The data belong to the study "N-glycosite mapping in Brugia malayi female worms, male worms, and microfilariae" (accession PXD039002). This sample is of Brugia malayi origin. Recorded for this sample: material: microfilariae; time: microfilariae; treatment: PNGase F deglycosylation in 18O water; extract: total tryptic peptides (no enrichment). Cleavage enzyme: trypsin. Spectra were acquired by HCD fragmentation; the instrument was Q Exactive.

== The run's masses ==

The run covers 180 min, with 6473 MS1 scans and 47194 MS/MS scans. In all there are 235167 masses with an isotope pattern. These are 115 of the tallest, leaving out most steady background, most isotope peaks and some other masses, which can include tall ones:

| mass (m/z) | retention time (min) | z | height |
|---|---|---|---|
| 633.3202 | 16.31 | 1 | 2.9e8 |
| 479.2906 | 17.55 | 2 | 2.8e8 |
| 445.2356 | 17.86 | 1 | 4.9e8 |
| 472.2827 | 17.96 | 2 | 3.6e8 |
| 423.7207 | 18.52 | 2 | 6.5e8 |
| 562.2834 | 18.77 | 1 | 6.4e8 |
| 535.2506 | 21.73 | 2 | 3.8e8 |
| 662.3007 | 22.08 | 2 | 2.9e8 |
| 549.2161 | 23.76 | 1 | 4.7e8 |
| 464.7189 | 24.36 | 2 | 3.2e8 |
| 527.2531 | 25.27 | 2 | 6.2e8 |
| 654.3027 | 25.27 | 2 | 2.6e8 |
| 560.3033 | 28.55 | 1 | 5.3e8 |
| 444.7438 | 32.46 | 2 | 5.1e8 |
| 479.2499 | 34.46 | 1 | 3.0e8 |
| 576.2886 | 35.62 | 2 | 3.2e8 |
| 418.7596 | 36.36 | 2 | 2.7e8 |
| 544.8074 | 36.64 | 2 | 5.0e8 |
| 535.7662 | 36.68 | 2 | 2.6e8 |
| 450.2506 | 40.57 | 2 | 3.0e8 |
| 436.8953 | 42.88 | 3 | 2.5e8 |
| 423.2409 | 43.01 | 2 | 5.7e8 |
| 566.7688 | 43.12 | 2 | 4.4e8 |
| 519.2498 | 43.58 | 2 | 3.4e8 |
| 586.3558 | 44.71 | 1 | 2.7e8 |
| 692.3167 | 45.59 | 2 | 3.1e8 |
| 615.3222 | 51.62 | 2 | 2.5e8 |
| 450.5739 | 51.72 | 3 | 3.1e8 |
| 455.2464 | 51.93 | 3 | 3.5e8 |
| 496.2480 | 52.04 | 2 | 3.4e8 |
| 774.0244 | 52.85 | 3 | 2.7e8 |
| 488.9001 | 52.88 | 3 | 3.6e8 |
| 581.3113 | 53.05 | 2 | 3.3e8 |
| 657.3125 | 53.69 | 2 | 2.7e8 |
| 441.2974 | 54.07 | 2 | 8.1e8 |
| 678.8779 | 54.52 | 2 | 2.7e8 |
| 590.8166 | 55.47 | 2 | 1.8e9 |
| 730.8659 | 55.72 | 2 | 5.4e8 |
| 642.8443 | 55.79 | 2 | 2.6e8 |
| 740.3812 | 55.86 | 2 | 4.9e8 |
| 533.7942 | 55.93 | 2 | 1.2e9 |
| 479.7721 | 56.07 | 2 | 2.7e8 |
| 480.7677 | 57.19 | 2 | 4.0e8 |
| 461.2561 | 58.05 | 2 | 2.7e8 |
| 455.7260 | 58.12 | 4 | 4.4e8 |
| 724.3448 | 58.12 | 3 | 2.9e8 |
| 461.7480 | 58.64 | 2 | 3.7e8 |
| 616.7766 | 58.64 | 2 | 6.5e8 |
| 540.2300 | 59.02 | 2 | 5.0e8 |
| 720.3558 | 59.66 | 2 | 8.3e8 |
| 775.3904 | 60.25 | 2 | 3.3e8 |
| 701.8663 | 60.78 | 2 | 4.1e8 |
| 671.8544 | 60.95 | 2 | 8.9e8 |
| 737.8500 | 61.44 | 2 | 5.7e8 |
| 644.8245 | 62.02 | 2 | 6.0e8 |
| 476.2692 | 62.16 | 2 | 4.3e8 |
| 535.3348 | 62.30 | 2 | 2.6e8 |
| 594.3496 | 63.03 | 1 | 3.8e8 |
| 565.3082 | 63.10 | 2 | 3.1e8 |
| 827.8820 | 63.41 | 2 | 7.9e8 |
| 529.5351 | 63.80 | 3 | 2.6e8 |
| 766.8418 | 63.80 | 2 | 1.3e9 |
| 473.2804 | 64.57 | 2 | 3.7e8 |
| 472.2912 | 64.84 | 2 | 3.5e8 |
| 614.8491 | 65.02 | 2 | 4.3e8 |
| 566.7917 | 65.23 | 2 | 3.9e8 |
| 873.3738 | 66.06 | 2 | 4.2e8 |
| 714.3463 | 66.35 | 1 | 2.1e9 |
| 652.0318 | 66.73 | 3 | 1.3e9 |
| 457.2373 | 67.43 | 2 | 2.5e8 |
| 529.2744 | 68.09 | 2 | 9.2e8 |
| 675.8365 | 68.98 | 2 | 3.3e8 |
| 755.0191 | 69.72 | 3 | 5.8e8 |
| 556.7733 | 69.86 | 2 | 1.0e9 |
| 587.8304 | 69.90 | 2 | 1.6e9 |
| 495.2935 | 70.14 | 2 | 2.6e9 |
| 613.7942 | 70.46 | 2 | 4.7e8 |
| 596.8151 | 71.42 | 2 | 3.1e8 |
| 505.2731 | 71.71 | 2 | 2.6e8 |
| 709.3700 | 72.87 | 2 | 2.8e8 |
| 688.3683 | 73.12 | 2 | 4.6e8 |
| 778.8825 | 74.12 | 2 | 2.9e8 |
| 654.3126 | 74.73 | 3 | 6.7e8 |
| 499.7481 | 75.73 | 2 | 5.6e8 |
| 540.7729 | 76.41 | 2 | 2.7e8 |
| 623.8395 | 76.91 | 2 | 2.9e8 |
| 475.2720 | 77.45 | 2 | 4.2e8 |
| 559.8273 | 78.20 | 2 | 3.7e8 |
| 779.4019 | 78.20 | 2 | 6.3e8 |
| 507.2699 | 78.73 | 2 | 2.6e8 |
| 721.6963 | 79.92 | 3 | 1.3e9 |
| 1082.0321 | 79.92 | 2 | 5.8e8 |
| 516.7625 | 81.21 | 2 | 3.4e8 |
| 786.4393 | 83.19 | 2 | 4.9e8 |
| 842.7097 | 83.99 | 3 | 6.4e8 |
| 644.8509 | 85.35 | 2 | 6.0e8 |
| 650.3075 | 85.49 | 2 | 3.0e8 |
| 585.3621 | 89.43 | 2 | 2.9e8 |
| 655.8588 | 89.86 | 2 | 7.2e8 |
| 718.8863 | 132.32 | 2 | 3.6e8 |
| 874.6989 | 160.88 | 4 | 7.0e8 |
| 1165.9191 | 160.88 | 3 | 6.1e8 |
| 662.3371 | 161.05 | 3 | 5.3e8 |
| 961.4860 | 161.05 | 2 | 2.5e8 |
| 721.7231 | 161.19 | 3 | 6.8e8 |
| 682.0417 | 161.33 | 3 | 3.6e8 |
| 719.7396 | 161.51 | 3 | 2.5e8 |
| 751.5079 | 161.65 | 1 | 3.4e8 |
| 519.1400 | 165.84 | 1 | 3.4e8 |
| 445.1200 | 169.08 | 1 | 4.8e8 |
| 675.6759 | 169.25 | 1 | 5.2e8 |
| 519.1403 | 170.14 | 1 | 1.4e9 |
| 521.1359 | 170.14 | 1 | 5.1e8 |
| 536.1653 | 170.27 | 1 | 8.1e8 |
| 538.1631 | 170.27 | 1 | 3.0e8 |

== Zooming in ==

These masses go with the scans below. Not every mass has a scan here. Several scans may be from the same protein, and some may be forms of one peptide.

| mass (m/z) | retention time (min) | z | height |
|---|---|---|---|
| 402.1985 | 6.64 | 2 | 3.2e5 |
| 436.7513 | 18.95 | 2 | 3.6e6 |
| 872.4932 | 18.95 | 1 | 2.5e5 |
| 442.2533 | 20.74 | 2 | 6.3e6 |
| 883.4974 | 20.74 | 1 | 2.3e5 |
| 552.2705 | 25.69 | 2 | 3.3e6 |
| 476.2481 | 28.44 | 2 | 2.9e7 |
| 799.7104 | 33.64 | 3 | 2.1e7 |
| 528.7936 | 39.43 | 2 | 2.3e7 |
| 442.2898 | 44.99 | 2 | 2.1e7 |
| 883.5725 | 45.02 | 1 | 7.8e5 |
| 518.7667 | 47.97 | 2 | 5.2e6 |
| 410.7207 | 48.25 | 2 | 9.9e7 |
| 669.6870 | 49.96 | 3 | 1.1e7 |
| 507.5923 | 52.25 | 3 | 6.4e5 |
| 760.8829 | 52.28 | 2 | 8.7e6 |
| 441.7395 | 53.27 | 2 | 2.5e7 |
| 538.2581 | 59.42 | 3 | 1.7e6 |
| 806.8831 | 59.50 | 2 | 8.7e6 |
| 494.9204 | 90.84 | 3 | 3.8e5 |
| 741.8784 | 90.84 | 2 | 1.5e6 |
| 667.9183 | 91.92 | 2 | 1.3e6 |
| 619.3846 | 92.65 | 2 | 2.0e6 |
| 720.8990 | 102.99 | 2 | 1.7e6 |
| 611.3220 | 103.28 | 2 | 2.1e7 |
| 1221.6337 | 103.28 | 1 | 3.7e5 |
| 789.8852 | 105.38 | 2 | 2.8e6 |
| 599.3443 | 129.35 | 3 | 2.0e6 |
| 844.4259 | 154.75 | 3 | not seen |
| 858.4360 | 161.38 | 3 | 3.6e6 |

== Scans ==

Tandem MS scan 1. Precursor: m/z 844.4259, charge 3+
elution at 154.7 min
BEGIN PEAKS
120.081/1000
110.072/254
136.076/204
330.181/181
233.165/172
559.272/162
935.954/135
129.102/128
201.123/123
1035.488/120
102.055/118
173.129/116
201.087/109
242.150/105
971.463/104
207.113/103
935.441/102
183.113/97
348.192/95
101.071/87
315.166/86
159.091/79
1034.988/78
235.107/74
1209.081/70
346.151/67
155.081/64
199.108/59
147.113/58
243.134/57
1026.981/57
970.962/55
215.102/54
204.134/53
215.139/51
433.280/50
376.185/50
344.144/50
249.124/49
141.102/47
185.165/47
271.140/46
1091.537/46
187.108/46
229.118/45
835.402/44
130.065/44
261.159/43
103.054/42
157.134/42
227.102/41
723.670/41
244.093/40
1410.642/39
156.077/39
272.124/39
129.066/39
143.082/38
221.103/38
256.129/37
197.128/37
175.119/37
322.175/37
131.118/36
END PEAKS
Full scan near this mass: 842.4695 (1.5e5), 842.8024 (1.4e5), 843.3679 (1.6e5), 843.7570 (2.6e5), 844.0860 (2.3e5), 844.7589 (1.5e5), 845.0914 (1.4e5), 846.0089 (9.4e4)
Potential peptides:
1) ISFIQAAEFIDVELEQHPEEGK picked at isotope +2 (90%)
Source protein: Immunoglobulin I-set domain containing protein (Bma-ncam-1, A0A4E9EVL4)
Fragment assignments: 120.081 is immonium F; 110.072 is immonium H; 330.181 is b3-H2O; 233.165 is FI-CO internal; 559.272 is y5; 129.102 is y1-H2O; 201.123 is b2; 1035.488 is y18^2 iso1; 102.055 is immonium E; 173.129 is a2; 201.087 is AE internal; 242.150 is IQ internal; 971.463 is y17^2 iso1; 207.113 is SF-CO internal; 935.441 is y16^2; 183.113 is b2-H2O; 348.192 is b3; 101.071 is immonium Q; 315.166 is y3-H2O; 1034.988 is y18^2; 235.107 is SF internal; 199.108 is PE-CO internal; 147.113 is y1; 243.134 is EL internal; 970.962 is y17^2; 215.102 is DV internal; 204.134 is y2; 215.139 is EL-CO internal; 376.185 is FID internal; 344.144 is DVE internal; 271.140 is QAA internal; 1091.537 is y19^2; 187.108 is y2-NH3; 229.118 is ID internal; 835.402 is y14^2; 261.159 is FI internal; 227.102 is PE internal; 272.124 is AAE internal; 143.082 is AA internal

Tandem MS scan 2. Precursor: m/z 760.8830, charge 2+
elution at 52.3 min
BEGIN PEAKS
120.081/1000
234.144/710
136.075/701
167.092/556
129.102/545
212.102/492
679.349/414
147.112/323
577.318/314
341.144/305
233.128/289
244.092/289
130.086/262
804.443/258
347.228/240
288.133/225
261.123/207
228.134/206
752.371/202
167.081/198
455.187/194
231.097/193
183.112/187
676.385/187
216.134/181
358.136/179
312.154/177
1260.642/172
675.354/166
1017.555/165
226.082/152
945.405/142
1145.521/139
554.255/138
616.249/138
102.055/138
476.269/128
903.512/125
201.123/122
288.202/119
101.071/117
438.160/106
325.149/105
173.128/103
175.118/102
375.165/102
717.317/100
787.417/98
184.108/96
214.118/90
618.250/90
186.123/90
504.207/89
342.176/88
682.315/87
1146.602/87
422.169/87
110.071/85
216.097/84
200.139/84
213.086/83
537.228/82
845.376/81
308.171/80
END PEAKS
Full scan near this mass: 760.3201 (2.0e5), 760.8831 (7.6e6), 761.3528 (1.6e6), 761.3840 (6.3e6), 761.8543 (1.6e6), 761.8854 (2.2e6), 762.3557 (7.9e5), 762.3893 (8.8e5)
Potential peptides:
1) YPNENVQVTEISK (99%)
Source protein: BMA-HMG-1.2 (bma-hmg-1.2, A0A0J9Y0V3)
Fragment assignments: 234.144 is y2; 136.075 is immonium Y; 129.102 is y1-H2O; 212.102 is PN internal; 679.349 is y12^2; 147.112 is y1; 577.318 is y5; 341.144 is PNE internal; 233.128 is a2; 244.092 is NE internal; 130.086 is y1-NH3; 804.443 is y7; 347.228 is y3; 261.123 is b2; 228.134 is VQ internal; 752.371 is precursor-NH3^2; 455.187 is PNEN internal; 231.097 is TE internal; 183.112 is VT-H2O internal; 676.385 is y6; 216.134 is y2-H2O; 358.136 is b3-NH3; 1260.642 is y11; 1017.555 is y9; 226.082 is NE-H2O internal; 554.255 is PNENV internal; 102.055 is immonium E; 476.269 is y4; 903.512 is y8; 201.123 is VT internal; 101.071 is immonium Q; 173.128 is VT-CO internal; 375.165 is b3; 717.317 is b6; 787.417 is y7-NH3; 184.108 is PN-CO internal; 214.118 is NV internal; 618.250 is b5; 186.123 is NV-CO internal; 504.207 is b4; 342.176 is NVQ internal; 682.315 is PNENVQ internal; 1146.602 is y10; 216.097 is NE-CO internal; 200.139 is VQ-CO internal; 213.086 is TE-H2O internal; 845.376 is b7

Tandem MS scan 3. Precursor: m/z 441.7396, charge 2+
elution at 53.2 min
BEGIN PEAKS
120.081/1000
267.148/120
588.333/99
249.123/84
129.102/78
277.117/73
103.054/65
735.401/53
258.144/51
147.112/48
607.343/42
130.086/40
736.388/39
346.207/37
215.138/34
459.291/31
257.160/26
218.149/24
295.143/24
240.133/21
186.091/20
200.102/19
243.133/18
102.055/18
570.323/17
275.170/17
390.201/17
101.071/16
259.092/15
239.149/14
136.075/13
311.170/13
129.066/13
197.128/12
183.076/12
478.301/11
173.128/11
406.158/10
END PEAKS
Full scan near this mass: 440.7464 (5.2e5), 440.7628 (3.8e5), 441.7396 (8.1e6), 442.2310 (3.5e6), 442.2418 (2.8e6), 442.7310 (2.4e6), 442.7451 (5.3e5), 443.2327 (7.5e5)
Potential peptides:
1) FFELAQK (99%)
Source protein: BMA-HMG-1.2 (bma-hmg-1.2, A0A0J9Y0V3)
Fragment assignments: 120.081 is immonium F; 267.148 is a2; 588.333 is y5; 249.123 is FE-CO internal; 129.102 is y1-H2O; 277.117 is FE internal; 735.401 is y6; 258.144 is y2-NH3; 147.112 is y1; 130.086 is y1-NH3; 346.207 is y3; 215.138 is EL-CO internal; 459.291 is y4; 257.160 is y2-H2O; 295.143 is b2; 200.102 is AQ internal; 243.133 is EL internal; 102.055 is immonium E; 570.323 is y5-H2O; 275.170 is y2; 390.201 is FEL internal; 101.071 is immonium Q

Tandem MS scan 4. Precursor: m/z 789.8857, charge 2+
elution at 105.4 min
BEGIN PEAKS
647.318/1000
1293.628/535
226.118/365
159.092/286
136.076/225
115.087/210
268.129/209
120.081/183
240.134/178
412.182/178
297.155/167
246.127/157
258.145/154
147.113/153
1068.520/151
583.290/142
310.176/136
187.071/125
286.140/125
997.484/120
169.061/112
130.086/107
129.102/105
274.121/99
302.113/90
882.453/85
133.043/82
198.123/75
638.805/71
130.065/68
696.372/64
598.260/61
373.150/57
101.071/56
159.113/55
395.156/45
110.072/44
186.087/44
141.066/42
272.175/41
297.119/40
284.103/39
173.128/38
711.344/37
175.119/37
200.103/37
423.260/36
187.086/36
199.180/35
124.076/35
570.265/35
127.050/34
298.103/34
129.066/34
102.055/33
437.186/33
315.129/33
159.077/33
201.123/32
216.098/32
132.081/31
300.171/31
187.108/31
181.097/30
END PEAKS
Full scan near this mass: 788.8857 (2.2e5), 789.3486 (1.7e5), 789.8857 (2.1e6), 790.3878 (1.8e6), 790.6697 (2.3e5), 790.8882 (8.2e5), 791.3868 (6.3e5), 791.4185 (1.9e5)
Potential peptides:
1) [Acetyl]-GSVPQADWIC[Carbamidomethyl]LYK (99%)
Source protein: Bm501 (Bm1_43840, A0A0J9XVU4)
Fragment assignments: 647.318 is y10^2; 1293.628 is y10; 226.118 is PQ internal; 159.092 is immonium W; 136.076 is immonium Y; 268.129 is b3-H2O; 412.182 is PQAD internal; 297.155 is PQA internal; 246.127 is IC[Carbamidomethyl]-CO internal; 258.145 is a3; 147.113 is y1; 1068.520 is y8; 583.290 is y4; 310.176 is y2; 187.071 is b2; 286.140 is b3; 997.484 is y7; 169.061 is b2-H2O; 130.086 is y1-NH3; 129.102 is y1-H2O; 274.121 is IC[Carbamidomethyl] internal; 302.113 is DW internal; 882.453 is y6; 133.043 is immonium C(cam); 198.123 is PQ-CO internal; 638.805 is y10-NH3^2; 696.372 is y5; 598.260 is PQADW internal; 373.150 is ADW internal; 101.071 is immonium Q; 159.113 is SV-CO internal; 272.175 is WI-CO internal; 711.344 is PQADWI internal; 200.103 is QA internal; 423.260 is y3; 437.186 is C[Carbamidomethyl]LY internal; 315.129 is QAD internal; 159.077 is a2; 300.171 is WI internal; 187.108 is SV internal

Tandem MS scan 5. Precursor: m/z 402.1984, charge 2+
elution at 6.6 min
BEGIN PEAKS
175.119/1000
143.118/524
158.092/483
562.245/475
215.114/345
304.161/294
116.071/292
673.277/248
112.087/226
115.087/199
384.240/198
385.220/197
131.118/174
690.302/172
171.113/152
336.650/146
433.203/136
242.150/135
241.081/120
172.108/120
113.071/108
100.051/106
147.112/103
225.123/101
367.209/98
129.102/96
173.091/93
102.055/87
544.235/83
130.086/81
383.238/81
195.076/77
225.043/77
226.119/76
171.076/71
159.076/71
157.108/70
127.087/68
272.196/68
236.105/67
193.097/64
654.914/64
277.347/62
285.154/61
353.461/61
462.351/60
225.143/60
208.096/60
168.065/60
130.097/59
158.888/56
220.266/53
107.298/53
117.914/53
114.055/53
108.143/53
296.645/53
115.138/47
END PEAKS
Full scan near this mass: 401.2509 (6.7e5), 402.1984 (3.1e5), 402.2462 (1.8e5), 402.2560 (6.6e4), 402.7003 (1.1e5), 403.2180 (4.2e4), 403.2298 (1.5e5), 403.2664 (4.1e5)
Potential peptides:
1) LGAEEER (85%)
2) something else (15%)
Fragment assignments: 175.119 is y1; 143.118 is a2; 158.092 is y1-NH3; 562.245 is y4; 304.161 is y2; 673.277 is y6-NH3; 112.087 is immonium R-NH3; 690.302 is y6; 171.113 is b2; 336.650 is y6-H2O^2; 433.203 is y3; 242.150 is b3; 102.055 is immonium E; 544.235 is y4-H2O; 157.108 is y1-H2O

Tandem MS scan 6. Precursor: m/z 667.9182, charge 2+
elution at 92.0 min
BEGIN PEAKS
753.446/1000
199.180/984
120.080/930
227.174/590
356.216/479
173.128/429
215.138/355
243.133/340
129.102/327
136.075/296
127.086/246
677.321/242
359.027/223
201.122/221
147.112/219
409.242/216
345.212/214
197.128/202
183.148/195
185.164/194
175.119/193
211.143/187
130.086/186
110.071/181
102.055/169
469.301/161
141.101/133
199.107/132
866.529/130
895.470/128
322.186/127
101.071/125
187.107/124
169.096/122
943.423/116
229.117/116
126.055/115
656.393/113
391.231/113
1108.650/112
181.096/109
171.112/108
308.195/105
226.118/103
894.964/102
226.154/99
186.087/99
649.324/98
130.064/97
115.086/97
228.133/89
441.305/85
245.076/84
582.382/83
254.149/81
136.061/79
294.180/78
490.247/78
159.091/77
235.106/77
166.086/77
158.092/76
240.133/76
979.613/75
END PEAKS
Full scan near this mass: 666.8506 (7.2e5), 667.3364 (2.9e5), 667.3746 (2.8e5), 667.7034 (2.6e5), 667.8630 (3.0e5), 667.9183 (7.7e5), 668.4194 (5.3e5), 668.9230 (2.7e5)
Potential peptides:
1) LIEILPPLTPTK (99%)
Source protein: Immunoglobulin I-set domain containing protein (Bma-ncam-1, A0A4E9EVL4)
Fragment assignments: 753.446 is y7; 199.180 is a2; 227.174 is b2; 356.216 is b3; 129.102 is y1-H2O; 147.112 is y1; 409.242 is PPLT internal; 345.212 is y3; 130.086 is y1-NH3; 102.055 is immonium E; 469.301 is b4; 866.529 is y8; 656.393 is y6; 1108.650 is y10; 308.195 is LPP internal; 441.305 is a4; 582.382 is b5; 979.613 is y9

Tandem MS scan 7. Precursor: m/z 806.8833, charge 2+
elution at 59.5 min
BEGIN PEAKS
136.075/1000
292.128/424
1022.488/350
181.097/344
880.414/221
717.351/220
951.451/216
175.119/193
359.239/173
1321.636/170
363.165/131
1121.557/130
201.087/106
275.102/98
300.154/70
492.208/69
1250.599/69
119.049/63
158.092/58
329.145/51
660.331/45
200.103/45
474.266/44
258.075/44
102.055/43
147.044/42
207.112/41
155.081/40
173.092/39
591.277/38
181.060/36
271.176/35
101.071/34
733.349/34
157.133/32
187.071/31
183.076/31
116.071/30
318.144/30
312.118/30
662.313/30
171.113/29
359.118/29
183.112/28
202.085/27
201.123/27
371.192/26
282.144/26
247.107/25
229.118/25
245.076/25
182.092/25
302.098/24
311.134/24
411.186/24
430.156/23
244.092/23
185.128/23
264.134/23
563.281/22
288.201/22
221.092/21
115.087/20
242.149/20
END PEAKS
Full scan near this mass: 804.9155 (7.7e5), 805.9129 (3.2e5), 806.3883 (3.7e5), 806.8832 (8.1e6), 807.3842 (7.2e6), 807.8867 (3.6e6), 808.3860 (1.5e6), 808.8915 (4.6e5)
Potential peptides:
1) YQAEVAAYGGEDALR (99%)
Source protein: BMA-HMG-1.2 (bma-hmg-1.2, A0A0J9Y0V3)
Fragment assignments: 136.075 is immonium Y; 292.128 is b2; 1022.488 is y10; 880.414 is y8; 717.351 is y7; 951.451 is y9; 175.119 is y1; 359.239 is y3; 1321.636 is y13; 363.165 is b3; 1121.557 is y11; 201.087 is AE internal; 275.102 is b2-NH3; 300.154 is AEV internal; 492.208 is b4; 1250.599 is y12; 158.092 is y1-NH3; 329.145 is QAE internal; 660.331 is y6; 200.103 is QA internal; 474.266 is y4; 102.055 is immonium E; 173.092 is AE-CO internal; 591.277 is b5; 271.176 is y2-NH3; 101.071 is immonium Q; 733.349 is b7; 157.133 is AL-CO internal; 187.071 is GE internal; 183.076 is AE-H2O internal; 662.313 is b6; 171.113 is VA internal; 359.118 is GGED internal; 201.123 is EV-CO internal; 371.192 is AEVA internal; 282.144 is AEV-H2O internal; 229.118 is EV internal; 245.076 is ED internal; 302.098 is GED internal; 311.134 is QAE-H2O internal; 244.092 is GGE internal; 185.128 is AL internal; 264.134 is a2; 563.281 is a5; 288.201 is y2; 221.092 is YG internal; 242.149 is VAA internal

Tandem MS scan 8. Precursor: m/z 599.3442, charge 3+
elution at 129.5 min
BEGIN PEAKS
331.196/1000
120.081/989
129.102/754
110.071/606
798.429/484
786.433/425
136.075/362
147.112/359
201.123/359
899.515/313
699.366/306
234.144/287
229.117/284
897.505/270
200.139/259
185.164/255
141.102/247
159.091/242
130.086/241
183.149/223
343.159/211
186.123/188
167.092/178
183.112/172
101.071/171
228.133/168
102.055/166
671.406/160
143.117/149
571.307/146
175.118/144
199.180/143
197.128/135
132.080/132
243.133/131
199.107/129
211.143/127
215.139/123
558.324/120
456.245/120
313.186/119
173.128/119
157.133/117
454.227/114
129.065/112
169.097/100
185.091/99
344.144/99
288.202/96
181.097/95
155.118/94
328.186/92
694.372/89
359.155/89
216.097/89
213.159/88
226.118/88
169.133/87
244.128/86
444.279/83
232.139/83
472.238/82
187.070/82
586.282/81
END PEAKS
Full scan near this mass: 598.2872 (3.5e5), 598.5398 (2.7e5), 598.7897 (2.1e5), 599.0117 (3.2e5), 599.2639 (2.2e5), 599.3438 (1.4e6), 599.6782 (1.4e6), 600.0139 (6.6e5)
Potential peptides:
1) NLKDDLVVLDLNLPSK (99%)
Source protein: very-long-chain enoyl-CoA reductase (Bma-art-1, A0A0K0J501)
Fragment assignments: 331.196 is y3; 129.102 is y1-H2O; 798.429 is b7; 786.433 is y7; 147.112 is y1; 899.515 is y8; 699.366 is b6; 234.144 is y2; 897.505 is b8; 200.139 is a2; 130.086 is y1-NH3; 343.159 is DLN internal; 228.133 is b2; 671.406 is y6; 558.324 is y5; 456.245 is LDLN internal; 313.186 is y3-H2O; 454.227 is b4-NH3; 344.144 is DDL internal; 328.186 is DLV internal; 359.155 is KDD internal; 444.279 is y4; 472.238 is LKDD internal; 586.282 is b5

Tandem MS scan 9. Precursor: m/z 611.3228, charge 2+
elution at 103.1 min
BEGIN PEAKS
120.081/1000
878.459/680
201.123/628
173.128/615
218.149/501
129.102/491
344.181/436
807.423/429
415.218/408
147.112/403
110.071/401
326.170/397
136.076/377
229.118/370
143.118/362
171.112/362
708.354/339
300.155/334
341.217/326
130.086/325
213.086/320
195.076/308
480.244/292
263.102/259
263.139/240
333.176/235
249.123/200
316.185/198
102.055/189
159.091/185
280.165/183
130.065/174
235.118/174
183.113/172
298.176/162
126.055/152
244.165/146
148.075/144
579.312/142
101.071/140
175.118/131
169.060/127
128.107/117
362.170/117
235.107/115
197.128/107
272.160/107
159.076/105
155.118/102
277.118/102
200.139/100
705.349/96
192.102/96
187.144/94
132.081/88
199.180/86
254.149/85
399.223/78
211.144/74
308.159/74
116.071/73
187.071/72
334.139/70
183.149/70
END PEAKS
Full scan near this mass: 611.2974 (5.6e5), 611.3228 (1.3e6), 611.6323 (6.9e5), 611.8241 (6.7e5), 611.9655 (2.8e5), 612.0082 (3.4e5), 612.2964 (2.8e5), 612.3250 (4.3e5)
Potential peptides:
1) [Acetyl]-TSIAVEVFDAK (99%)
Source protein: very-long-chain enoyl-CoA reductase (Bma-art-1, A0A0K0J501)
Fragment assignments: 120.081 is immonium F; 878.459 is y8; 201.123 is y2-NH3; 218.149 is y2; 129.102 is y1-H2O; 344.181 is b3; 807.423 is y7; 415.218 is b4; 147.112 is y1; 326.170 is b3-H2O; 229.118 is VE internal; 143.118 is AV-CO internal; 171.112 is AV internal; 708.354 is y6; 300.155 is AVE internal; 130.086 is y1-NH3; 213.086 is b2-H2O; 480.244 is y4; 263.102 is FD internal; 333.176 is y3; 316.185 is a3; 102.055 is immonium E; 579.312 is y5; 362.170 is VFD internal; 235.107 is FD-CO internal; 272.160 is SIA internal; 159.076 is DA-CO internal; 200.139 is y2-H2O; 254.149 is SIA-H2O internal; 399.223 is AVEV internal; 116.071 is a1; 187.071 is DA internal; 334.139 is FDA internal

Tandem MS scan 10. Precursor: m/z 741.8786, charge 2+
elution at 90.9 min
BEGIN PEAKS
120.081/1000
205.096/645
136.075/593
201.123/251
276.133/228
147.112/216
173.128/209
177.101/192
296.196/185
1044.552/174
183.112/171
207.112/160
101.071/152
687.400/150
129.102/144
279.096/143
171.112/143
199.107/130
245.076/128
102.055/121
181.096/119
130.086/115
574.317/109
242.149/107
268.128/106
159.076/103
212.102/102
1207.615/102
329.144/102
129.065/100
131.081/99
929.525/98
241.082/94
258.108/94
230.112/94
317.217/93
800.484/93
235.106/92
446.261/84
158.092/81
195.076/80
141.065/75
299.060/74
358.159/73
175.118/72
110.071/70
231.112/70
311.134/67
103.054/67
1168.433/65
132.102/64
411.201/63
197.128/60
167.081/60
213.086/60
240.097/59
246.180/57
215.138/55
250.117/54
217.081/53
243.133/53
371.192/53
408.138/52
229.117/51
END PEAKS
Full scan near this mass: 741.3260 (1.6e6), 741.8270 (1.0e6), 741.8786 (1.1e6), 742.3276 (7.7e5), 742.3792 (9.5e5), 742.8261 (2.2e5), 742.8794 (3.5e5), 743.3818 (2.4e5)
Potential peptides:
1) FGAYDELIQEAVK (99%)
Source protein: Bm8325, isoform a (Bm8325, A0A0H5S182)
Fragment assignments: 120.081 is immonium F; 205.096 is b2; 136.075 is immonium Y; 276.133 is b3; 147.112 is y1; 177.101 is a2; 1044.552 is y9; 207.112 is AY-CO internal; 101.071 is immonium Q; 687.400 is y6; 129.102 is y1-H2O; 279.096 is YD internal; 171.112 is AV internal; 245.076 is DE internal; 102.055 is immonium E; 130.086 is y1-NH3; 574.317 is y5; 242.149 is IQ internal; 1207.615 is y10; 329.144 is QEA internal; 129.065 is GA internal; 929.525 is y8; 258.108 is QE internal; 230.112 is QE-CO internal; 317.217 is y3; 800.484 is y7; 235.106 is AY internal; 446.261 is y4; 358.159 is DEL internal; 311.134 is QEA-H2O internal; 240.097 is QE-H2O internal; 246.180 is y2; 215.138 is EL-CO internal; 217.081 is DE-CO internal; 243.133 is EL internal; 371.192 is IQE internal; 408.138 is YDE internal

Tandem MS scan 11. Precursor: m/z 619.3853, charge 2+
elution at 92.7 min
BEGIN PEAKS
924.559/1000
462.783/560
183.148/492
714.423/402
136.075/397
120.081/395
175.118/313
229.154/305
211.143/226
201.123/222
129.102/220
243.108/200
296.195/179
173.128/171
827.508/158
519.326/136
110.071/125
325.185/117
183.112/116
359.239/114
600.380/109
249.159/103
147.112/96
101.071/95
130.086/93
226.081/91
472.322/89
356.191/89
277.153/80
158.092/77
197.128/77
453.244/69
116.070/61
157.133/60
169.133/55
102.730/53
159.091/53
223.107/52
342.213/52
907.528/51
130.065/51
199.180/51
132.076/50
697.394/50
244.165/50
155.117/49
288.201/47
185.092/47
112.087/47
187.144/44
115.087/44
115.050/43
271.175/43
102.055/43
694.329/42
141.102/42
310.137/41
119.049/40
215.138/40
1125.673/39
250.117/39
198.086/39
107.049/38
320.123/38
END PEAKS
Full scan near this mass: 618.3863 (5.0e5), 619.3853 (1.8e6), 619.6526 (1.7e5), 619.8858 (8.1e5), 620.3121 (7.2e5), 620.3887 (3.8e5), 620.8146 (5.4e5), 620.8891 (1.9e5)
Potential peptides:
1) LSLPINQIALR (99%)
Source protein: very-long-chain enoyl-CoA reductase (Bma-art-1, A0A0K0J501)
Fragment assignments: 924.559 is y8; 462.783 is y8^2; 183.148 is LP-CO internal; 714.423 is y6; 175.118 is y1; 211.143 is LP internal; 201.123 is b2; 243.108 is NQ internal; 296.195 is b3-H2O; 173.128 is a2; 827.508 is y7; 519.326 is y9^2; 325.185 is PIN internal; 183.112 is b2-H2O; 359.239 is y3; 600.380 is y5; 101.071 is immonium Q; 472.322 is y4; 356.191 is INQ internal; 158.092 is y1-NH3; 453.244 is PINQ internal; 342.213 is y3-NH3; 907.528 is y8-NH3; 697.394 is y6-NH3; 288.201 is y2; 112.087 is immonium R-NH3; 271.175 is y2-NH3

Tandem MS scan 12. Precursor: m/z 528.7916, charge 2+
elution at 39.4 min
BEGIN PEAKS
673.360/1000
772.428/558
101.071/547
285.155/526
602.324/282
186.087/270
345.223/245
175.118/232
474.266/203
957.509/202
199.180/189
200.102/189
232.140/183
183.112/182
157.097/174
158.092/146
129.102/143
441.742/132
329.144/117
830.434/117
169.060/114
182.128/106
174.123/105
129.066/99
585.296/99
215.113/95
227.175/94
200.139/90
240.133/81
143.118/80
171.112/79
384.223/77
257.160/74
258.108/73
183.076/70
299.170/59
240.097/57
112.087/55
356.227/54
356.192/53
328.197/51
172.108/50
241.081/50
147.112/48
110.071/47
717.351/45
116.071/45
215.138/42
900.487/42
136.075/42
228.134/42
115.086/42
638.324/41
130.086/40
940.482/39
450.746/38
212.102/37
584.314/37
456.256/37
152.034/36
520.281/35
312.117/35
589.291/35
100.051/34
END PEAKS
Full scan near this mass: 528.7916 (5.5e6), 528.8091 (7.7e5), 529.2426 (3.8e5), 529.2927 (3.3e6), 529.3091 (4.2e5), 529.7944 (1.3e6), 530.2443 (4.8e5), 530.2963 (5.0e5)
Potential peptides:
1) VGQVAQELGR (99%)
Source protein: BMA-HMG-1.2 (bma-hmg-1.2, A0A0J9Y0V3)
Fragment assignments: 673.360 is y6; 772.428 is y7; 101.071 is immonium Q; 285.155 is b3; 602.324 is y5; 186.087 is GQ internal; 345.223 is y3; 175.118 is y1; 474.266 is y4; 957.509 is y9; 200.102 is AQ internal; 232.140 is y2; 157.097 is b2; 158.092 is y1-NH3; 129.102 is a2; 441.742 is y8-H2O^2; 329.144 is AQE internal; 585.296 is y5-NH3; 215.113 is y2-NH3; 200.139 is QV-CO internal; 143.118 is VA-CO internal; 171.112 is VA internal; 384.223 is b4; 257.160 is a3; 258.108 is QE internal; 299.170 is QVA internal; 240.097 is QE-H2O internal; 112.087 is immonium R-NH3; 356.227 is a4; 356.192 is GQVA internal; 328.197 is y3-NH3; 172.108 is AQ-CO internal; 900.487 is y8; 228.134 is QV internal; 940.482 is y9-NH3; 450.746 is y8^2; 584.314 is y5-H2O; 456.256 is y4-H2O; 520.281 is precursor-NH3^2

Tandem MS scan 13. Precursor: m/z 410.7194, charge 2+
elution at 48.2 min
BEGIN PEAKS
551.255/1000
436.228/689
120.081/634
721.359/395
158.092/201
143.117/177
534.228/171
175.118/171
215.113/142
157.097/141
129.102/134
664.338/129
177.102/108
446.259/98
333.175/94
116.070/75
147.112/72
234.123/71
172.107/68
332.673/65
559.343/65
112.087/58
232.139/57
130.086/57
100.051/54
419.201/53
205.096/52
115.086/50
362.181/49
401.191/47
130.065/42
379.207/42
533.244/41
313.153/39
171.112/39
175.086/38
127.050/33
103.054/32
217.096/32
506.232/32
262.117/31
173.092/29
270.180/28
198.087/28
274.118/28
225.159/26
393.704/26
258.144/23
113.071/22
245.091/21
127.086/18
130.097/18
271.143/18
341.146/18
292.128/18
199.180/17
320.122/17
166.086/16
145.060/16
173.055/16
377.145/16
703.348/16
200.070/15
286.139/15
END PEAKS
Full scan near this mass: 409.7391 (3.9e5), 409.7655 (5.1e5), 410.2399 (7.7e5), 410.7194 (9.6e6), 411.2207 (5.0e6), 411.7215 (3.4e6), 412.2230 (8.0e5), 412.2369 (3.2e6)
Potential peptides: none found

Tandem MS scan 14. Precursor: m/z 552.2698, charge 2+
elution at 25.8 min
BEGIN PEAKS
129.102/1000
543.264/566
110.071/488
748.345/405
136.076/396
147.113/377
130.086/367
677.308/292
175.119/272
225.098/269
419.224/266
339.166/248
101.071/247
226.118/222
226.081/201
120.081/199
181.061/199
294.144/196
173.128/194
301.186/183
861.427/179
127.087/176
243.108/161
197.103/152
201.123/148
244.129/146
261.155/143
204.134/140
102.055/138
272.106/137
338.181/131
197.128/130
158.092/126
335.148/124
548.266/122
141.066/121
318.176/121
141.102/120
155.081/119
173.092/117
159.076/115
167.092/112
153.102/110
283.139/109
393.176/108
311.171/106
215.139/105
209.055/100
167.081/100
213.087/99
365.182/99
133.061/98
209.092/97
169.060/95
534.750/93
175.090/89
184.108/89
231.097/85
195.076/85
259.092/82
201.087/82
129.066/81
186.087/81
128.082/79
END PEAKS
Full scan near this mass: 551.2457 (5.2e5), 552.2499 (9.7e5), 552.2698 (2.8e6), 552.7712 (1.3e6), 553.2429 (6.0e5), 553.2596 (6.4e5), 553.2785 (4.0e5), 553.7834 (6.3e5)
Potential peptides:
1) QNLAEETGNK (99%)
Source protein: BMA-RIC-3 (Bma-ric-3, A0A0H5SHR2)
Fragment assignments: 129.102 is y1-H2O; 543.264 is precursor-H2O^2; 748.345 is y7; 147.113 is y1; 130.086 is y1-NH3; 677.308 is y6; 225.098 is b2-H2O; 419.224 is y4; 339.166 is b3-NH3; 101.071 is a1; 226.081 is b2-NH3; 861.427 is y8; 243.108 is b2; 244.129 is y2-NH3; 261.155 is y2; 102.055 is immonium E; 338.181 is b3-H2O; 548.266 is y5; 318.176 is y3

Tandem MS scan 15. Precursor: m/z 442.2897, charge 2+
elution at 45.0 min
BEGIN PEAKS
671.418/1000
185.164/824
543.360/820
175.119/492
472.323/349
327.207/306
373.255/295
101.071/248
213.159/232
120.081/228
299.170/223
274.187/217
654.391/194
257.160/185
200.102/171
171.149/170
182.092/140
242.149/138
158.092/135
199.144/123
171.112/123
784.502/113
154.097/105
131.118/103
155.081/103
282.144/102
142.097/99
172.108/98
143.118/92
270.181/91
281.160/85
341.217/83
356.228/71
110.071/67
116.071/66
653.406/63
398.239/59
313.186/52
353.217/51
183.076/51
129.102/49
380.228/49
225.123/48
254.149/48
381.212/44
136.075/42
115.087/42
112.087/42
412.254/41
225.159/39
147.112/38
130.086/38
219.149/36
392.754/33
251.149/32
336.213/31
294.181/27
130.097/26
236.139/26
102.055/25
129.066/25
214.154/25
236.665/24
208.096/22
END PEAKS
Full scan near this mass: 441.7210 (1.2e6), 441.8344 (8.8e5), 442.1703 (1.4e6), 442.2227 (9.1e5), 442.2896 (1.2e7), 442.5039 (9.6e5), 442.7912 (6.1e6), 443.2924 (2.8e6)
Potential peptides:
1) VLQAVVVR (99%)
Source protein: Large ribosomal subunit protein uL14 (bma-rpl-23, A0A1P6BQJ4)
Fragment assignments: 671.418 is y6; 185.164 is a2; 543.360 is y5; 175.119 is y1; 472.323 is y4; 373.255 is y3; 101.071 is immonium Q; 213.159 is b2; 299.170 is QAV internal; 274.187 is y2; 654.391 is y6-NH3; 257.160 is y2-NH3; 200.102 is QA internal; 171.149 is VV-CO internal; 242.149 is LQ internal; 158.092 is y1-NH3; 199.144 is VV internal; 171.112 is AV internal; 784.502 is y7; 172.108 is QA-CO internal; 143.118 is AV-CO internal; 270.181 is AVV internal; 341.217 is b3; 356.228 is y3-NH3; 398.239 is QAVV internal; 313.186 is LQA internal; 112.087 is immonium R-NH3; 412.254 is b4; 392.754 is y7^2; 336.213 is y6^2; 214.154 is LQ-CO internal; 236.665 is y4^2

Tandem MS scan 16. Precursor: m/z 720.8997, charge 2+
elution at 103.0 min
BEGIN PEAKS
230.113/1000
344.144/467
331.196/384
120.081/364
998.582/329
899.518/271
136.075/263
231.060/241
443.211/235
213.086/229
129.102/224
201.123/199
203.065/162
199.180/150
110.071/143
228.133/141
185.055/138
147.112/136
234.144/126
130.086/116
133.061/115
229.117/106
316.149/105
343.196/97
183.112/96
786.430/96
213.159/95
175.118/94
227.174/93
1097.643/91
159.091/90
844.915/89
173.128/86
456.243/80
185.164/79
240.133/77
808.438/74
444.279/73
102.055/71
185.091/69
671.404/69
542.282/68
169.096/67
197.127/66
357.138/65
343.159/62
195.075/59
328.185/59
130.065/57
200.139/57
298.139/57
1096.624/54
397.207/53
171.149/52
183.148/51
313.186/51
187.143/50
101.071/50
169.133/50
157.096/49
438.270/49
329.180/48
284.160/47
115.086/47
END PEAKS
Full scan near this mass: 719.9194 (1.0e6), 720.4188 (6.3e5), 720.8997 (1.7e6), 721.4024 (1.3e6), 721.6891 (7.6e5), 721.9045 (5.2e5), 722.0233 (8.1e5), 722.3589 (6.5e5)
Against scan 8, this peptide measures about 355.23 Da lighter. Shared peaks include that scan's y1, y2, y3, y4, y6, y7 and y8. Shifted by that mass: that scan's b5 to 231.060 (b2 here), b6 to 344.144 (b3 here), b7 to 443.211 (b4 here), b8 to 542.282 (b5 here).
Potential peptides:
1) DDLVVLDLNLPSK (99%)
Source protein: very-long-chain enoyl-CoA reductase (Bma-art-1, A0A0K0J501)
Fragment assignments: 344.144 is b3; 331.196 is y3; 998.582 is y9; 899.518 is y8; 231.060 is b2; 443.211 is b4; 129.102 is y1-H2O; 203.065 is a2; 147.112 is y1; 234.144 is y2; 130.086 is y1-NH3; 316.149 is a3; 786.430 is y7; 1097.643 is y10; 456.243 is LDLN internal; 444.279 is y4; 671.404 is y6; 542.282 is b5; 343.159 is DLN internal; 328.185 is DLV internal; 313.186 is y3-H2O; 438.270 is LNLP internal

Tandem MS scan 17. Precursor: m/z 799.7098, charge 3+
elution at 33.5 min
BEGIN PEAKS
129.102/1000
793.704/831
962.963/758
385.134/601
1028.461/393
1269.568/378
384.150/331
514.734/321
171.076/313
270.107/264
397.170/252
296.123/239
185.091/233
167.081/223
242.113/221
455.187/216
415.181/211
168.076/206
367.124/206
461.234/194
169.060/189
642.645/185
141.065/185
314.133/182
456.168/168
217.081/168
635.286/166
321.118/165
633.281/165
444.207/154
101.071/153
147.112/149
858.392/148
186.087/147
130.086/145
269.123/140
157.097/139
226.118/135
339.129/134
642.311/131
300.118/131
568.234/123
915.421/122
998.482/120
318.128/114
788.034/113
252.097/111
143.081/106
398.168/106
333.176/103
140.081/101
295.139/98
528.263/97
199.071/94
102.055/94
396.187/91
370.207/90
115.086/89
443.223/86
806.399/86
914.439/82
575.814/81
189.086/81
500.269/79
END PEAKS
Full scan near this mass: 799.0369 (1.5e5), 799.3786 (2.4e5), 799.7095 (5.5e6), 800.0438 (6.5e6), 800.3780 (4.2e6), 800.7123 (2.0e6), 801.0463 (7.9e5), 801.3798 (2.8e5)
Potential peptides:
1) QGTDAPSETLKP[Oxidation]GAP[Oxidation]GPQGDQGEK (70%)
2) something else (30%)
Source protein: BMA-DPY-13 (bma-col-110.1, A0A0K0JS88), if the peptide is right
Fragment assignments: 129.102 is y1-H2O; 793.704 is precursor-H2O^3; 962.963 is y19^2; 385.134 is b4-NH3; 1028.461 is y10; 1269.568 is y13; 384.150 is b4-H2O; 514.734 is y10^2; 171.076 is P[Oxidation]G internal; 270.107 is b3-NH3; 296.123 is PSE-H2O internal; 185.091 is PS internal; 167.081 is PS-H2O internal; 242.113 is P[Oxidation]GA internal; 455.187 is b5-H2O; 415.181 is PSET internal; 168.076 is b2-H2O; 461.234 is y4; 169.060 is b2-NH3; 314.133 is PSE internal; 456.168 is b5-NH3; 217.081 is TD internal; 635.286 is y13^2; 633.281 is y6; 444.207 is y4-NH3; 101.071 is a1; 147.112 is y1; 858.392 is y8; 186.087 is b2; 130.086 is y1-NH3; 269.123 is b3-H2O; 157.097 is PS-CO internal; 226.118 is PQ internal; 300.118 is SET-H2O internal; 568.234 is P[Oxidation]GPQGD internal; 915.421 is y9; 998.482 is y20^2; 318.128 is SET internal; 143.081 is P[Oxidation]G-CO internal; 398.168 is PQGD internal; 333.176 is y3; 528.263 is PSETL internal; 199.071 is TD-H2O internal; 102.055 is immonium E; 396.187 is P[Oxidation]GPQ internal; 370.207 is KP[Oxidation]GA internal; 443.223 is y4-H2O; 806.399 is y16^2; 914.439 is y18^2; 189.086 is TD-CO internal

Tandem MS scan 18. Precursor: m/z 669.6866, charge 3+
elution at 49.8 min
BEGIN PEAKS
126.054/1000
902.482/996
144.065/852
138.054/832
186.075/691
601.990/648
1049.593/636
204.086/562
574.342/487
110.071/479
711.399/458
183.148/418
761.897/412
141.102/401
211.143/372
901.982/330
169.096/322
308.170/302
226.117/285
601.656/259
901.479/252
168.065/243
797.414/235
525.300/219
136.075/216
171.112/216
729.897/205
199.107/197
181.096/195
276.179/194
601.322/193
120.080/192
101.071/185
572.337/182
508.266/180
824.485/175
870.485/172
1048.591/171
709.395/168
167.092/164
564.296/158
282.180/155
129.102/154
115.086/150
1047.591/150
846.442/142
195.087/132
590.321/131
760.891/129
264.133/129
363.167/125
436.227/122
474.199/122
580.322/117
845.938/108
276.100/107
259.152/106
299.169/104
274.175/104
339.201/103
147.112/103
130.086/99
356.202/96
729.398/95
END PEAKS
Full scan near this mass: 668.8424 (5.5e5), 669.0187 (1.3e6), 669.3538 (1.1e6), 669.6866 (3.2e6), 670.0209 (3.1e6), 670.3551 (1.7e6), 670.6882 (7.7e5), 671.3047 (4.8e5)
Potential peptides: unknown

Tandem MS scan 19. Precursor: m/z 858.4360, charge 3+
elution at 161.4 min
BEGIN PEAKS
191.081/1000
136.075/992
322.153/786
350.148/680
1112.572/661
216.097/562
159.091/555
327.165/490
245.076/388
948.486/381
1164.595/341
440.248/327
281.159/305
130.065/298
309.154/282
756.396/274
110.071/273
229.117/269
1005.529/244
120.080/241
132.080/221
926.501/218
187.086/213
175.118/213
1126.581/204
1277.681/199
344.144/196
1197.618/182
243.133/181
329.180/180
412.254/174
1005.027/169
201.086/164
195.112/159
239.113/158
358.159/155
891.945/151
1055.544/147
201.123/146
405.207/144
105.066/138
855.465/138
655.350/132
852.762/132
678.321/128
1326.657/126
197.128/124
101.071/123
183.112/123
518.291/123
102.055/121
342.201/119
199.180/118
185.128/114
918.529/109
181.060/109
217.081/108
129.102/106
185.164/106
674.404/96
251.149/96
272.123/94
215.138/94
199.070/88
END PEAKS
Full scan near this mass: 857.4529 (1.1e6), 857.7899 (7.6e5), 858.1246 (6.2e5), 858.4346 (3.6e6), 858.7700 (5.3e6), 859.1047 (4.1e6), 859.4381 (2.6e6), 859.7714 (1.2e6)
Potential peptides:
1) YWSQIIDEVLEAAEAVTHITER (99%)
Source protein: Bm8690 (Bm8690, A0A4E9F1W7)
Fragment assignments: 136.075 is immonium Y; 322.153 is a2; 350.148 is b2; 1112.572 is y20^2; 216.097 is SQ internal; 159.091 is immonium W; 245.076 is DE internal; 948.486 is y17^2; 756.396 is y6; 110.071 is immonium H; 229.117 is ID internal; 1005.529 is y18^2 iso1; 926.501 is y8; 175.118 is y1; 1126.581 is y10; 344.144 is DEV internal; 1197.618 is y11; 243.133 is LE internal; 329.180 is SQI internal; 1005.027 is y18^2; 201.086 is EA internal; 239.113 is TH internal; 358.159 is IDE internal; 891.945 is y16^2; 1055.544 is y9; 201.123 is VT internal; 405.207 is y3; 855.465 is y7; 655.350 is y5; 852.762 is precursor-NH3^3; 678.321 is b5; 1326.657 is y12; 197.128 is IT-H2O internal; 101.071 is immonium Q; 183.112 is VT-H2O internal; 518.291 is y4; 102.055 is immonium E; 342.201 is IID internal; 217.081 is DE-CO internal; 251.149 is HI internal; 272.123 is EAA internal; 215.138 is IT internal

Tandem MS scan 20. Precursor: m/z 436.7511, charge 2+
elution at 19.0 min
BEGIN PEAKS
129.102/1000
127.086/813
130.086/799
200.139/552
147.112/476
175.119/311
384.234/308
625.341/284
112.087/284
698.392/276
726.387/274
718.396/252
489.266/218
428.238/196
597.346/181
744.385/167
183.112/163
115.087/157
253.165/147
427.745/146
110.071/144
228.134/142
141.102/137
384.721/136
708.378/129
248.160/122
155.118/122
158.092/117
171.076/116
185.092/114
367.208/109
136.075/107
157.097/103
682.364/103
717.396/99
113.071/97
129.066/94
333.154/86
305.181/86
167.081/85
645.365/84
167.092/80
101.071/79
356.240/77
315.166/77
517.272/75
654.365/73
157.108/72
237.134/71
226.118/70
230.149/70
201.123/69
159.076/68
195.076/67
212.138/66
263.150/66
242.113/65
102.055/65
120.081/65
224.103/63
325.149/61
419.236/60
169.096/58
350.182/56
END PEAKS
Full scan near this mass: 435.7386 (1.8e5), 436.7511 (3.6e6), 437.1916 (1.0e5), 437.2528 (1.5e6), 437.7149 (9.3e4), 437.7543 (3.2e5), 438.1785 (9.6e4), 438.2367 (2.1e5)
Potential peptides:
1) NLRPSGTK (99%)
Source protein: very-long-chain enoyl-CoA reductase (Bma-art-1, A0A0K0J501)
Fragment assignments: 129.102 is y1-H2O; 130.086 is y1-NH3; 200.139 is a2; 147.112 is y1; 384.234 is b3; 625.341 is b6; 112.087 is immonium R-NH3; 698.392 is a7; 726.387 is b7; 489.266 is y5; 428.238 is precursor-NH3^2; 597.346 is a6; 427.745 is precursor-H2O^2; 228.134 is b2; 708.378 is b7-H2O; 248.160 is y2; 367.208 is b3-NH3; 305.181 is y3; 645.365 is y6; 356.240 is a3; 230.149 is y2-H2O; 242.113 is PSG internal; 224.103 is PSG-H2O internal

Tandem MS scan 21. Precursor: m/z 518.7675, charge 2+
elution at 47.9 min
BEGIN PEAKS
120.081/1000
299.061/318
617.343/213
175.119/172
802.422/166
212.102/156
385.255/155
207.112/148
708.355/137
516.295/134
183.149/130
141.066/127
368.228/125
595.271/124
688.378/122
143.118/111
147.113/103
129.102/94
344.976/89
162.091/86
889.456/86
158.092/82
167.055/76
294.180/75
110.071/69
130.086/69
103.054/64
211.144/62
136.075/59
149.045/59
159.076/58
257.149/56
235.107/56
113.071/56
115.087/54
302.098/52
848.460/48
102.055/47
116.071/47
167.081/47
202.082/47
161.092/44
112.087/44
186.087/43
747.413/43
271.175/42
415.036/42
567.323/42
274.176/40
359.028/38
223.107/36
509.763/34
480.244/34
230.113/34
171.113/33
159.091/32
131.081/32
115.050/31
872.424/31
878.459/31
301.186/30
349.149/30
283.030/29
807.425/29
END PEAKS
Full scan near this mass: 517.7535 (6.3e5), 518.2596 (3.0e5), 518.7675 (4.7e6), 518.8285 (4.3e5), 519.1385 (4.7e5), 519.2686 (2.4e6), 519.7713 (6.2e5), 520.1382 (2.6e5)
Potential peptides:
1) FSNATMPLR (99%)
Source protein: very-long-chain enoyl-CoA reductase (Bma-art-1, A0A0K0J501)
Fragment assignments: 120.081 is immonium F; 617.343 is y5; 175.119 is y1; 802.422 is y7; 385.255 is y3; 207.112 is a2; 516.295 is y4; 183.149 is PL-CO internal; 368.228 is y3-NH3; 688.378 is y6; 889.456 is y8; 158.092 is y1-NH3; 211.144 is PL internal; 235.107 is b2; 202.082 is SN internal; 112.087 is immonium R-NH3; 186.087 is NA internal; 271.175 is y2-NH3; 509.763 is precursor-H2O^2; 872.424 is y8-NH3; 349.149 is b3

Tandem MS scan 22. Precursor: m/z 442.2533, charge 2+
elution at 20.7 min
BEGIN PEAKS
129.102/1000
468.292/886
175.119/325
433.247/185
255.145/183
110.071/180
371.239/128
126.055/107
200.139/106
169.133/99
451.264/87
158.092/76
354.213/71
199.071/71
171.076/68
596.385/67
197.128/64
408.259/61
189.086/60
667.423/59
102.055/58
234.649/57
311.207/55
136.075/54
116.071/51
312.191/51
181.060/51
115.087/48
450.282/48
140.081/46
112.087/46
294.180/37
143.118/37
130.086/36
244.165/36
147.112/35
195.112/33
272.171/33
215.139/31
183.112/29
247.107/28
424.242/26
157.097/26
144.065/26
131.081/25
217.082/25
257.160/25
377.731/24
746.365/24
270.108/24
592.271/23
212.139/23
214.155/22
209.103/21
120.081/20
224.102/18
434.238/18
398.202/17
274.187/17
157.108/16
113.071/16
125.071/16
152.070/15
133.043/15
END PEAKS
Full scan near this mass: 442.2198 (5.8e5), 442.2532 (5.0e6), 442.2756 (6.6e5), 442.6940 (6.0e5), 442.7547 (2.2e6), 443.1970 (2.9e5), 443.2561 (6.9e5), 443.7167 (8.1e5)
Potential peptides:
1) ESAKPPVR (99%)
Source protein: BMA-HMG-1.2 (bma-hmg-1.2, A0A0J9Y0V3)
Fragment assignments: 468.292 is y4; 175.119 is y1; 433.247 is precursor-H2O^2; 371.239 is y3; 200.139 is AK internal; 169.133 is PV-CO internal; 451.264 is y4-NH3; 158.092 is y1-NH3; 354.213 is y3-NH3; 199.071 is b2-H2O; 596.385 is y5; 197.128 is PV internal; 189.086 is a2; 667.423 is y6; 102.055 is a1; 234.649 is y4^2; 450.282 is y4-H2O; 112.087 is immonium R-NH3; 294.180 is PPV internal; 195.112 is PP internal; 217.082 is b2; 257.160 is y2-NH3; 377.731 is y7^2; 270.108 is b3-H2O; 398.202 is b4-H2O; 274.187 is y2; 157.108 is y1-H2O

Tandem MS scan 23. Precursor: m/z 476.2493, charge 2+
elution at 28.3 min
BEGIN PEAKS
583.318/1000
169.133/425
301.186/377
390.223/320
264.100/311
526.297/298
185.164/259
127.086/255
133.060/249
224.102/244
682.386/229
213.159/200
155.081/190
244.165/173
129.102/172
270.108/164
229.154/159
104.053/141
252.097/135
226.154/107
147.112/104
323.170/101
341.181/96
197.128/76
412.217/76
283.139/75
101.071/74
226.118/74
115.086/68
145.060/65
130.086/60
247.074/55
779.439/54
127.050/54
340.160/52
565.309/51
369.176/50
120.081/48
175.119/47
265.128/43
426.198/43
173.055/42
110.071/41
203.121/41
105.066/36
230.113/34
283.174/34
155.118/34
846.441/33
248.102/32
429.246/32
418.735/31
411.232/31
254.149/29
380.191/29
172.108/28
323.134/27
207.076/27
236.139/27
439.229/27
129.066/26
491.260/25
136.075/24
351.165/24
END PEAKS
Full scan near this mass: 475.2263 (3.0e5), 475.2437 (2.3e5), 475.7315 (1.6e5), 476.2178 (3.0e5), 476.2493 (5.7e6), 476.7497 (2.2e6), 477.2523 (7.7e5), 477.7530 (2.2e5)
Potential peptides:
1) DGPVGPQGPK (99%)
Source protein: BMA-DPY-13 (bma-col-110.1, A0A0K0JS88)
Fragment assignments: 583.318 is y6; 169.133 is PV-CO internal; 301.186 is y3; 390.223 is y8^2; 526.297 is y5; 127.086 is GP-CO internal; 682.386 is y7; 155.081 is GP internal; 244.165 is y2; 129.102 is y1-H2O; 270.108 is b3; 252.097 is b3-H2O; 226.154 is y2-H2O; 147.112 is y1; 341.181 is a4; 197.128 is PV internal; 412.217 is y4-NH3; 283.139 is GPQ internal; 101.071 is immonium Q; 226.118 is PQ internal; 145.060 is a2; 130.086 is y1-NH3; 779.439 is y8; 340.160 is GPQG internal; 369.176 is b4; 426.198 is b5; 173.055 is b2; 283.174 is y3-H2O; 429.246 is y4; 418.735 is y9^2; 411.232 is y4-H2O; 254.149 is GPV internal; 380.191 is PQGP internal; 351.165 is b4-H2O

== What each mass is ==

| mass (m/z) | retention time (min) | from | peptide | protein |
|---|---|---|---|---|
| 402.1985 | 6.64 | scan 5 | LGAEEER | - |
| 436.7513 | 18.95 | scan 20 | NLRPSGTK | Bma-art-1 |
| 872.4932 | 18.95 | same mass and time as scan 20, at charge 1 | NLRPSGTK | Bma-art-1 |
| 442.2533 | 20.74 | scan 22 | ESAKPPVR | bma-hmg-1.2 |
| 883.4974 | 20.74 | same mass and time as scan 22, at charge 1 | ESAKPPVR | bma-hmg-1.2 |
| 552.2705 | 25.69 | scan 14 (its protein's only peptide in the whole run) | QNLAEETGNK | Bma-ric-3 (rests on one peptide) |
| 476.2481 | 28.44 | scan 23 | DGPVGPQGPK | bma-col-110.1 |
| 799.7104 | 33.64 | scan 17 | QGTDAPSETLKP[Oxidation]GAP[Oxidation]GPQGDQGEK (uncertain) | bma-col-110.1, if the peptide is right |
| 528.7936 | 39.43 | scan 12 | VGQVAQELGR | bma-hmg-1.2 |
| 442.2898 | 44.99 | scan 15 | VLQAVVVR | bma-rpl-23 |
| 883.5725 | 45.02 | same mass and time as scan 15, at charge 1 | VLQAVVVR | bma-rpl-23 |
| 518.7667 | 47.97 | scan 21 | FSNATMPLR | Bma-art-1 |
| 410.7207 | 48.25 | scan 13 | unassigned | - |
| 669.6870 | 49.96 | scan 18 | unassigned | - |
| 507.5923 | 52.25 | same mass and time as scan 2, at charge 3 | YPNENVQVTEISK | bma-hmg-1.2 |
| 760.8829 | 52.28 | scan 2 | YPNENVQVTEISK | bma-hmg-1.2 |
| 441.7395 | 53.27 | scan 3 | FFELAQK | bma-hmg-1.2 |
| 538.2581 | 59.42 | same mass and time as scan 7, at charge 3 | YQAEVAAYGGEDALR | bma-hmg-1.2 |
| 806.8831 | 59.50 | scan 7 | YQAEVAAYGGEDALR | bma-hmg-1.2 |
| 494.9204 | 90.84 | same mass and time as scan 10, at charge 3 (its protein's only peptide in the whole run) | FGAYDELIQEAVK | Bm8325, isoform a (A0A0H5S182) (rests on one peptide) |
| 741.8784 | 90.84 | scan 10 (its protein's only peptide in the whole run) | FGAYDELIQEAVK | Bm8325, isoform a (A0A0H5S182) (rests on one peptide) |
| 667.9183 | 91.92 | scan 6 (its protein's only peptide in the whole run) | LIEILPPLTPTK | Bma-ncam-1 (rests on one peptide) |
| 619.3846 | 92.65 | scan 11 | LSLPINQIALR | Bma-art-1 |
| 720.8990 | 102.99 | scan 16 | DDLVVLDLNLPSK | Bma-art-1 |
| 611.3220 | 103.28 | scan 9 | [Acetyl]-TSIAVEVFDAK | Bma-art-1 |
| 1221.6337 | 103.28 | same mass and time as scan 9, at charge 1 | [Acetyl]-TSIAVEVFDAK | Bma-art-1 |
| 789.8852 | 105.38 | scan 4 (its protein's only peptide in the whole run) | [Acetyl]-GSVPQADWIC[Carbamidomethyl]LYK | Bm501 (A0A0J9XVU4) (rests on one peptide) |
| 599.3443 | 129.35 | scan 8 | NLKDDLVVLDLNLPSK | Bma-art-1 |
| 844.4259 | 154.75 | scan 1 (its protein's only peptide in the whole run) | ISFIQAAEFIDVELEQHPEEGK picked at isotope +2 | Bma-ncam-1 (rests on one peptide) |
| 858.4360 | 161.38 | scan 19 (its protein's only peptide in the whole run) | YWSQIIDEVLEAAEAVTHITER | Bm8690 (A0A4E9F1W7) (rests on one peptide) |

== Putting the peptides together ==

- Scans 1 and 6: 2 peptides of Immunoglobulin I-set domain containing protein (Bma-ncam-1, A0A4E9EVL4). These scans cover residues 129-150 and 518-529 of its 834 residues.
- Scans 2, 3, 7, 12 and 22: 5 peptides of BMA-HMG-1.2 (bma-hmg-1.2, A0A0J9Y0V3). These scans cover residues 3-10, 31-43, 60-66, 71-85 and 124-133 of its 217 residues.
- Scans 8, 9, 11, 16, 20 and 21: 6 peptides of very-long-chain enoyl-CoA reductase (Bma-art-1, A0A0K0J501). These scans cover residues 2-12, 41-51, 58-73, 151-159 and 217-224 of its 308 residues.